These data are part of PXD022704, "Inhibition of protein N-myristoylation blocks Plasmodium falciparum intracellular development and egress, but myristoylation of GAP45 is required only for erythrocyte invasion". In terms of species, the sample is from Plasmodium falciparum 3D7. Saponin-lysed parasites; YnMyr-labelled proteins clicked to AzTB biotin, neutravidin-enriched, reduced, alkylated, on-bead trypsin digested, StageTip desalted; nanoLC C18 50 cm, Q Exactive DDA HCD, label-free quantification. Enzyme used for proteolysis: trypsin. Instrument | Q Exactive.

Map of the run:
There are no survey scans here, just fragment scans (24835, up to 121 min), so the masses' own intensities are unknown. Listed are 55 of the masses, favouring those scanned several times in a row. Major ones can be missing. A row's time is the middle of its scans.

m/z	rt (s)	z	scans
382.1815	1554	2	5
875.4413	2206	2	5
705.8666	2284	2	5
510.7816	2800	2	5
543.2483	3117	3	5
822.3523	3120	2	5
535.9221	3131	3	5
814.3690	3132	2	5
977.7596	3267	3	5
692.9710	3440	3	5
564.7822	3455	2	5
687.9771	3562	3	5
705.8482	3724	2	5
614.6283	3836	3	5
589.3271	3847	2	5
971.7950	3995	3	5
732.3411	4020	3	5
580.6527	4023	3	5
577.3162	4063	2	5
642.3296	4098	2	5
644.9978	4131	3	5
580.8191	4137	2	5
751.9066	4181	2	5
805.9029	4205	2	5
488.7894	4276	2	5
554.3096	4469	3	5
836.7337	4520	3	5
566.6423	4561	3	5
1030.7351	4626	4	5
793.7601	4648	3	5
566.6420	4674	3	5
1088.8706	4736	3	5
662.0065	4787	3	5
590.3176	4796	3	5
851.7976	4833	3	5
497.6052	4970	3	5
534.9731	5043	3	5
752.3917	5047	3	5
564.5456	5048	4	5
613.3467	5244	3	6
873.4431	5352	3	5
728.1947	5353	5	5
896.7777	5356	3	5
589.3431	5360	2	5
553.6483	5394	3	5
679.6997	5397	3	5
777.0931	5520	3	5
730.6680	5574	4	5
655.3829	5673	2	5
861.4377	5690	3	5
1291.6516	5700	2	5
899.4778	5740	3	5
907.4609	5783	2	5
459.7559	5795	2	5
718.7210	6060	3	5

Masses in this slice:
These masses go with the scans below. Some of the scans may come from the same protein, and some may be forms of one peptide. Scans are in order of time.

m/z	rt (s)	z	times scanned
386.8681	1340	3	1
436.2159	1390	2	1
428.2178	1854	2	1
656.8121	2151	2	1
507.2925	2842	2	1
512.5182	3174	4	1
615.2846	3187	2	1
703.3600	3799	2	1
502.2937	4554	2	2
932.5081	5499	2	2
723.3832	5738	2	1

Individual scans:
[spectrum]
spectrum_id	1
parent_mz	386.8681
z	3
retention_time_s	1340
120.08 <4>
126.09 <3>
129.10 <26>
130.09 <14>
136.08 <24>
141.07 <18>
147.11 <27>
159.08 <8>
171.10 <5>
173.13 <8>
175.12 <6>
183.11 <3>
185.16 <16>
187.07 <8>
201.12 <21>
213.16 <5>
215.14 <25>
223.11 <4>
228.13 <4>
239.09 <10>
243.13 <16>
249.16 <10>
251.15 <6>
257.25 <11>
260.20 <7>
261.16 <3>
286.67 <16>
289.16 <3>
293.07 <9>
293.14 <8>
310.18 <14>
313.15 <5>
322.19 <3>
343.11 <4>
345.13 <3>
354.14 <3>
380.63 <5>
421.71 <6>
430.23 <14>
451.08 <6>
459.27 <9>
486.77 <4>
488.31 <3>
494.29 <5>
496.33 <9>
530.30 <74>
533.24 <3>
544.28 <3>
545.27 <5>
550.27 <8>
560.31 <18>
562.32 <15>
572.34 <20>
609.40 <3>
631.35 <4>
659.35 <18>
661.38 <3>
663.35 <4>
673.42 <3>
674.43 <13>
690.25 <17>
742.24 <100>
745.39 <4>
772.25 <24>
Matched peaks: y1-H2O at 129.10 | y1-NH3 at 130.09 | immonium Y at 136.08 | y1 at 147.11 | a2 at 159.08 | b2 at 187.07 | y2 at 310.18 | y7-NH3++ at 421.71 | y7++ at 430.23 | y8++ at 486.77 | y4 at 494.29 | y9++ at 544.28 | y5 at 631.35 | y6 at 745.39
Top candidate: ADLNNHAIYK
Confidence in the match: 99%
Source protein: Rhoptry-associated protein 3 (PF3D7_0501500, Q8I485)

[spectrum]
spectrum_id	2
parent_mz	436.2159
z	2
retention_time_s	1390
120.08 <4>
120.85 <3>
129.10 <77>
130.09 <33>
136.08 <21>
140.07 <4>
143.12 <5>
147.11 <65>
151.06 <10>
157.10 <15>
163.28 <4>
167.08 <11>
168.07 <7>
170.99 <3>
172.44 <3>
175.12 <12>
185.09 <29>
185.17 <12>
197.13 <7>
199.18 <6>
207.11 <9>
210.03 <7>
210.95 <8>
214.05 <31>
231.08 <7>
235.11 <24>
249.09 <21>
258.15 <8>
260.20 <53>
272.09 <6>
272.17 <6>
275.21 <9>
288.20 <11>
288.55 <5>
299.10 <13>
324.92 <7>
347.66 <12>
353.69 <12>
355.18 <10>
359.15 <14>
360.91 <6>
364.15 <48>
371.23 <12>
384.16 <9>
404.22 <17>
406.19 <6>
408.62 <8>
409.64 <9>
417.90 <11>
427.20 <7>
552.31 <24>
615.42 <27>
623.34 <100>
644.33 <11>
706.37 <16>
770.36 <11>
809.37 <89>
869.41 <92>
Matched peaks: y1-H2O at 129.10 | y1-NH3 at 130.09 | immonium Y at 136.08 | y1 at 147.11 | b2-CH4SO at 185.09 | b2-H2O at 231.08 | b2 at 249.09 | y2 at 260.20 | internal-AYE at 364.15 | y3-H2O at 371.23 | p-CH4SO++ at 404.22 | y4 at 552.31 | y5 at 623.34
Top candidate: TM(ox)AYEIK
Confidence in the match: 99%
Source protein: Ras-related protein Rab-1B (PF3D7_0512600, A0A5K1K8H7)

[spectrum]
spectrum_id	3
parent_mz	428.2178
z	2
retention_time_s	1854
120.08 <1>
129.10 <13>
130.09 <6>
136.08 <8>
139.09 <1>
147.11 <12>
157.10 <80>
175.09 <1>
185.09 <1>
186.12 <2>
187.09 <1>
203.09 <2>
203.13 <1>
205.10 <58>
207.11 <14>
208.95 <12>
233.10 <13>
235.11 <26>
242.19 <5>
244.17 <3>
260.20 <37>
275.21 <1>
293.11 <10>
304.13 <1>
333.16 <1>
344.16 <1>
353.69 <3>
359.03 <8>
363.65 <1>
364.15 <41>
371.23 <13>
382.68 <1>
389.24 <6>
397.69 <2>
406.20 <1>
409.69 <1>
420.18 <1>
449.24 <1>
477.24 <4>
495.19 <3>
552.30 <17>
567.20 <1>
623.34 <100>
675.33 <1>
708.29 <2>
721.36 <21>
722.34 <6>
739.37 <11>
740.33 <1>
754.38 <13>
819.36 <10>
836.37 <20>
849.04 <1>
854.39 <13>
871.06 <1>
Compared with scan 2, this peptide measures about 16.00 Da lighter. Recurring here: that scan's y1, y2, y4 and y5. Shifted by that mass: scan 2's b2 to 233.10.
Matched peaks: y1-H2O at 129.10 | y1-NH3 at 130.09 | immonium Y at 136.08 | y1 at 147.11 | internal-MA-CO at 175.09 | internal-MA at 203.09 | a2 at 205.10 | internal-AY-CO at 207.11 | b2 at 233.10 | internal-AY at 235.11 | y2-H2O at 242.19 | y2 at 260.20 | internal-YE at 293.11 | b3 at 304.13 | internal-AYE at 364.15 | y3-H2O at 371.23 | y3 at 389.24 | internal-YEI at 406.20 | internal-AYEI at 477.24 | internal-MAYE at 495.19 | y4 at 552.30 | y5 at 623.34 | y6 at 754.38
Top candidate: TMAYEIK
Confidence in the match: 99%
Source protein: Ras-related protein Rab-1B (PF3D7_0512600, A0A5K1K8H7)

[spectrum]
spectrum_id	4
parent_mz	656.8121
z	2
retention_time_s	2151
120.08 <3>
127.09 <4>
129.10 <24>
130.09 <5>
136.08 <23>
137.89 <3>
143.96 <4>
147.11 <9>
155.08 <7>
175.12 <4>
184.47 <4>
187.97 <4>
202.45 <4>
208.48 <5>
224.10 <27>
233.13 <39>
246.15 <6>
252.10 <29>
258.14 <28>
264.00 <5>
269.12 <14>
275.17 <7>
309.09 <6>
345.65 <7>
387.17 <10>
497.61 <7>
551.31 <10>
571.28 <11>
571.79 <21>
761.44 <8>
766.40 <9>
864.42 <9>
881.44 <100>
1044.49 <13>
Matched peaks: internal-GP-CO at 127.09 | y1-H2O at 129.10 | y1-NH3 at 130.09 | immonium Y at 136.08 | y1 at 147.11 | internal-GP at 155.08 | b3-NH3 at 252.10 | y2-NH3 at 258.14 | b3 at 269.12 | y2 at 275.17 | y4 at 551.31 | y10++ at 571.28 | y7 at 766.40 | y8-NH3 at 864.42 | y8 at 881.44 | y9 at 1044.49
Top candidate: NGPYN(deam)GSAYIQK
Confidence in the match: 98%
Source protein: Mitochondrial import inner membrane translocase subunit TIM16, putative (PF3D7_0513500, Q8I3X2)

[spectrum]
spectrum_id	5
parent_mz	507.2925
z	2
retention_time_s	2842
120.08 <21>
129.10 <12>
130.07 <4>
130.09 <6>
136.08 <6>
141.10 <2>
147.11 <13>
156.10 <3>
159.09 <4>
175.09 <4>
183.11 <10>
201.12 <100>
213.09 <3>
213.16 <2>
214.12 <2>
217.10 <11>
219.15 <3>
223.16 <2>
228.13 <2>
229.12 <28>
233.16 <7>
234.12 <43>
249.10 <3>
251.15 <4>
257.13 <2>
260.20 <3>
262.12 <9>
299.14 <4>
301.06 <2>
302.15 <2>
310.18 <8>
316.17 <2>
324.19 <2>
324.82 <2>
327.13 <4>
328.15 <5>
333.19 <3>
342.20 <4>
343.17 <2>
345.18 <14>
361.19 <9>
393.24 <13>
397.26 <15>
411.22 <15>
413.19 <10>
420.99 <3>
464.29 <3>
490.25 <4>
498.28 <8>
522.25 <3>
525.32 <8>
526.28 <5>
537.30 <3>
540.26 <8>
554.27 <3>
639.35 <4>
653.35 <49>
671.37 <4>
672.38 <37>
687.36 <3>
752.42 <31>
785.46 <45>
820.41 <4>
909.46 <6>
Matched peaks: y1-H2O at 129.10 | y1-NH3 at 130.09 | y1 at 147.11 | a2 at 201.12 | internal-HL-CO at 223.16 | b2 at 229.12 | internal-HL at 251.15 | y2 at 260.20 | b3-H2O at 324.19 | b3 at 342.20 | y6++ at 393.24 | y3 at 397.26 | internal-FQH at 413.19 | y4 at 525.32 | internal-LFQH at 526.28 | y5 at 672.38 | y6 at 785.46
Top candidate: DILFQHLK
Confidence in the match: 99%
Source protein: Mitochondrial import inner membrane translocase subunit TIM16, putative (PF3D7_0513500, Q8I3X2)
Looks chimeric with: NFVLETYK, 2+, precursor 507.27. Ions: b2 at 262.12 | y2 at 310.18 | b3 at 361.19 | y3 at 411.22 | y4 at 540.26 | y5 at 653.35 | y6 at 752.42

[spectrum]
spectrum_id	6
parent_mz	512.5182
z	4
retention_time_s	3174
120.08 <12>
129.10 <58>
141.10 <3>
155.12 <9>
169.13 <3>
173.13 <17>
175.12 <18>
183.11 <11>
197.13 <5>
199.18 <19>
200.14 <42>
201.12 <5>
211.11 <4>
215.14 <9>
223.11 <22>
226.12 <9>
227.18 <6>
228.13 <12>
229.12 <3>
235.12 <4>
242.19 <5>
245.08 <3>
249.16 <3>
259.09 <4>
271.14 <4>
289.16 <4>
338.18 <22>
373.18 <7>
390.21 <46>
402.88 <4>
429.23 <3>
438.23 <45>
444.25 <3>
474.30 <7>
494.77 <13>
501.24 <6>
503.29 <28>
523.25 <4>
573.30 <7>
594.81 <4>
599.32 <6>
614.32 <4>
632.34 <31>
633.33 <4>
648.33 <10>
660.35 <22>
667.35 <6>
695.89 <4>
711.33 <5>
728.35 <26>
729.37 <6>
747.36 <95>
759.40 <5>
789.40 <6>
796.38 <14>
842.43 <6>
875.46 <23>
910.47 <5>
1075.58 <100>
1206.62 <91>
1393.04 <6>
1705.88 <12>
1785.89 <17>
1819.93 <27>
Matched peaks: internal-SL-CO at 173.13 | y1 at 175.12 | internal-SL-H2O at 183.11 | internal-IT-H2O at 197.13 | a2 at 200.14 | internal-SL at 201.12 | b2-NH3 at 211.11 | internal-IT at 215.14 | b2 at 228.13 | internal-LK at 242.19 | internal-DE at 245.08 | internal-EE at 259.09 | y2 at 289.16 | y3-NH3 at 373.18 | y3 at 390.21 | y10+++ at 402.88 | y7-H2O++ at 429.23 | y7++ at 438.23 | internal-SLKD at 444.25 | y8++ at 494.77 | y4 at 503.29 | y10-H2O++ at 594.81 | b5 at 599.32 | y5-H2O at 614.32 | y5 at 632.34 | y11++ at 660.35 | b6-NH3 at 711.33 | b6 at 728.35 | y6-H2O at 729.37 | y6 at 747.36 | y13++ at 789.40 | y7 at 875.46 | y15++ at 910.47 | y9 at 1075.58 | y10 at 1206.62 | y14 at 1705.88 | y15 at 1819.93
Top candidate: NLNKEELMSLKDEITNR
Confidence in the match: 99%
Source protein: Mitochondrial import inner membrane translocase subunit TIM16, putative (PF3D7_0513500, Q8I3X2)

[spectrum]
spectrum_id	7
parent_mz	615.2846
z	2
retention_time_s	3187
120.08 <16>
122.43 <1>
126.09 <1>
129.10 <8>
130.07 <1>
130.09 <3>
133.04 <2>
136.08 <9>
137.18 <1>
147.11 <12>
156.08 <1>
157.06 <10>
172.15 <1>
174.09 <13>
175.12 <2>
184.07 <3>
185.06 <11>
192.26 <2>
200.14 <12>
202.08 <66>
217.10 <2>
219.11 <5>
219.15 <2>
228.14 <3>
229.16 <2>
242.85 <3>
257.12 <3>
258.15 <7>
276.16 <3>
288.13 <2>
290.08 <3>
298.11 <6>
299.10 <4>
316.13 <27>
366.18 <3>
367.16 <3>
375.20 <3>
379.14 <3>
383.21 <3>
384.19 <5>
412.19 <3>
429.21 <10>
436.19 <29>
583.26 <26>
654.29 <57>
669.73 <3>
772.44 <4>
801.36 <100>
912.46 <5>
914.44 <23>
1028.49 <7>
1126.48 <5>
Matched peaks: immonium F at 120.08 | y1-H2O at 129.10 | y1-NH3 at 130.09 | immonium C(cam) at 133.04 | y1 at 147.11 | a2 at 174.09 | b2-H2O at 184.07 | b2-NH3 at 185.06 | internal-NI-CO at 200.14 | b2 at 202.08 | internal-FA at 219.11 | internal-NI at 228.14 | y2-H2O at 258.15 | y2 at 276.16 | a3 at 288.13 | internal-C(cam)E at 290.08 | b3-H2O at 298.11 | b3-NH3 at 299.10 | b3 at 316.13 | internal-FAF at 366.18 | internal-AFC(cam) at 379.14 | b4-NH3 at 412.19 | b4 at 429.21 | y3 at 436.19 | y4 at 583.26 | y5 at 654.29 | y6 at 801.36 | y7 at 914.44 | y8 at 1028.49
Top candidate: NSNIFAFC(cam)EK
Confidence in the match: 99%
Source protein: Rhoptry-associated protein 3 (PF3D7_0501500, Q8I485)

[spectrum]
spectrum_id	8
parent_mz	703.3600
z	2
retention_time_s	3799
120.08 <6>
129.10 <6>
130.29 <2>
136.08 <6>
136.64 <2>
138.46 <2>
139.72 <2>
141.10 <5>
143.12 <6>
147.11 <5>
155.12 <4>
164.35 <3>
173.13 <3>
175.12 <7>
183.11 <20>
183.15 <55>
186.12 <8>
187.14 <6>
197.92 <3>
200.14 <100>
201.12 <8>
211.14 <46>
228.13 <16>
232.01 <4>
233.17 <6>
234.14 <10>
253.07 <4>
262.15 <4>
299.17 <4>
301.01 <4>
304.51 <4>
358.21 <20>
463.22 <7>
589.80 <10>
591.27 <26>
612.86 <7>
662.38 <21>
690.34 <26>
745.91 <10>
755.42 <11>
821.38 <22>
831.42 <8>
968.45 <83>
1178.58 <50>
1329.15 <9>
Matched peaks: immonium F at 120.08 | y1-H2O at 129.10 | y1 at 147.11 | internal-IP-CO at 183.15 | a2 at 200.14 | internal-IP at 211.14 | b2 at 228.13 | y2 at 234.14 | internal-PLF at 358.21 | y4 at 463.22 | y10++ at 589.80 | y5 at 591.27 | y6 at 690.34 | y7 at 821.38 | y8 at 968.45 | y10 at 1178.58
Top candidate: NIPLFMVQNDSK
Confidence in the match: 99%
Source protein: Small ribosomal subunit protein eS12 (RPS12, O97249)

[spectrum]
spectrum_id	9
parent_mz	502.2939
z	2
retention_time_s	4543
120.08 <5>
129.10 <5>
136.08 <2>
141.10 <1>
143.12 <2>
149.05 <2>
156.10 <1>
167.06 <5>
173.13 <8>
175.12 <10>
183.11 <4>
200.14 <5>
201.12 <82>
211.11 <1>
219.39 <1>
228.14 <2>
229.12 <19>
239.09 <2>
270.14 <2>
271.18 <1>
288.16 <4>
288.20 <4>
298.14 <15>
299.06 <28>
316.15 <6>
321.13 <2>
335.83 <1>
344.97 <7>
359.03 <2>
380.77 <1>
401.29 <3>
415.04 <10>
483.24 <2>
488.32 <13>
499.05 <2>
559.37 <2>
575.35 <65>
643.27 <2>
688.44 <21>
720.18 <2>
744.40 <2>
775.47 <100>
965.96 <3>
Matched peaks: y1 at 175.12 | a2 at 201.12 | b2-H2O at 211.11 | b2 at 229.12 | y2-NH3 at 271.18 | a3 at 288.16 | y2 at 288.20 | b3-H2O at 298.14 | b3 at 316.15 | y3 at 401.29 | y4 at 488.32 | y5 at 575.35 | y6 at 688.44 | y7 at 775.47
Top candidate: DLSLSSILR
Confidence in the match: 99%
Source protein: Rhoptry-associated protein 3 (PF3D7_0501500, Q8I485)

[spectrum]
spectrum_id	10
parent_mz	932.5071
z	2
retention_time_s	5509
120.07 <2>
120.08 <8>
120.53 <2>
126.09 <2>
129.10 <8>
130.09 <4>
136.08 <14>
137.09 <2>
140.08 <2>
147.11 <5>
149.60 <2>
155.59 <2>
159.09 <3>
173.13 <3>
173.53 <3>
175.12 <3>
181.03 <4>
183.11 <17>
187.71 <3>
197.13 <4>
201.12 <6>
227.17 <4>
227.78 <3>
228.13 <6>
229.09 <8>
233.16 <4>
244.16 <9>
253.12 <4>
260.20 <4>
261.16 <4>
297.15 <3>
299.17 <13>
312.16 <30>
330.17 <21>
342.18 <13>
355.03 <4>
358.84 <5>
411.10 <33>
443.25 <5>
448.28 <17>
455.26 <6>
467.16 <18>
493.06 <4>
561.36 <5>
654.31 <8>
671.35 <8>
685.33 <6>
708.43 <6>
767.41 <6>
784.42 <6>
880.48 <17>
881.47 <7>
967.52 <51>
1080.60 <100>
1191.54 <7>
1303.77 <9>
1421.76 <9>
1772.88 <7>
Matched peaks: immonium F at 120.08 | y1-H2O at 129.10 | y1-NH3 at 130.09 | y1 at 147.11 | a2 at 173.13 | b2-H2O at 183.11 | b2 at 201.12 | internal-II at 227.17 | internal-IN at 228.13 | internal-NN at 229.09 | internal-FL-CO at 233.16 | y2 at 260.20 | internal-FL at 261.16 | b3-H2O at 312.16 | b3 at 330.17 | internal-INN at 342.18 | y4 at 448.28 | internal-INNI at 455.26 | y5 at 561.36 | b6-NH3 at 654.31 | y6 at 708.43 | b7 at 784.42 | y8 at 880.48 | y9 at 967.52 | y10 at 1080.60 | y13 at 1421.76
Top candidate: LSEINNIISGDFLSTLK
Confidence in the match: 99%
Source protein: Rhoptry-associated protein 3 (PF3D7_0501500, Q8I485)

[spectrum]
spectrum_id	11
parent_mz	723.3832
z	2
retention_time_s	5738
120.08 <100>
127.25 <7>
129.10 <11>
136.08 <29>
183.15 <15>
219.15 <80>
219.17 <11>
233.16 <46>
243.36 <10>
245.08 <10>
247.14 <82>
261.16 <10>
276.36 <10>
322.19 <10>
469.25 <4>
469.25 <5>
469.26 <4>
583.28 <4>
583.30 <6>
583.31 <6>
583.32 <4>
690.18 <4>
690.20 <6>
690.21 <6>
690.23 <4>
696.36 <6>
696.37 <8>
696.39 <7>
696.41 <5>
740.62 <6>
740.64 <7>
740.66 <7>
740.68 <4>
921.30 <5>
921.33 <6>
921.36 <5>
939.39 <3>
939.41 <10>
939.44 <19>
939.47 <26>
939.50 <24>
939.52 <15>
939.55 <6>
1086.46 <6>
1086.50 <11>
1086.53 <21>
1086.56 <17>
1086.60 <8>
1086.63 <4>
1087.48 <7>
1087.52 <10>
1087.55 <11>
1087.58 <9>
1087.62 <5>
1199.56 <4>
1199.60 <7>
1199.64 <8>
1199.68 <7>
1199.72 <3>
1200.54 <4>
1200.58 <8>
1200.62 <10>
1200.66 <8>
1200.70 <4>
Matched peaks: immonium F at 120.08 | a2 at 219.15 | internal-FI-CO at 233.16 | b2 at 247.14 | internal-FI at 261.16 | y2 at 322.19 | y3 at 469.25 | y4 at 583.30 | y5 at 696.37 | y7 at 939.47 | y8 at 1086.53
Top candidate: VFIFNEINFFR
Confidence in the match: 99%
Source protein: Rhoptry-associated protein 3 (PF3D7_0501500, Q8I485)

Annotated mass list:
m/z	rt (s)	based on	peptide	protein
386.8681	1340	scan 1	ADLNNHAIYK	Rhoptry-associated protein 3 (Q8I485)
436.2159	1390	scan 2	TM(ox)AYEIK	Ras-related protein Rab-1B (A0A5K1K8H7)
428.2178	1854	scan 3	TMAYEIK	Ras-related protein Rab-1B (A0A5K1K8H7)
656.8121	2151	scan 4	NGPYN(deam)GSAYIQK	Mitochondrial import inner membrane translocase subunit TIM16, putative (Q8I3X2)
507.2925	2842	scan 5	DILFQHLK	Mitochondrial import inner membrane translocase subunit TIM16, putative (Q8I3X2)
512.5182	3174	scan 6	NLNKEELMSLKDEITNR	Mitochondrial import inner membrane translocase subunit TIM16, putative (Q8I3X2)
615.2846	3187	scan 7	NSNIFAFC(cam)EK	Rhoptry-associated protein 3 (Q8I485)
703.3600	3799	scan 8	NIPLFMVQNDSK	RPS12
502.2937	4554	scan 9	DLSLSSILR	Rhoptry-associated protein 3 (Q8I485)
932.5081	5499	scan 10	LSEINNIISGDFLSTLK	Rhoptry-associated protein 3 (Q8I485)
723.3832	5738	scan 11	VFIFNEINFFR	Rhoptry-associated protein 3 (Q8I485)

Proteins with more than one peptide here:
- Scans 1, 7, 9, 10 and 11: 5 peptides of Rhoptry-associated protein 3 (PF3D7_0501500, Q8I485). These scans cover residues 36-44, 123-139, 174-183, 189-199 and 271-280 of its 400 residues.
- Scans 4, 5 and 6: 3 peptides of Mitochondrial import inner membrane translocase subunit TIM16, putative (PF3D7_0513500, Q8I3X2). These scans cover residues 70-86, 97-108 and 115-122 of its 124 residues.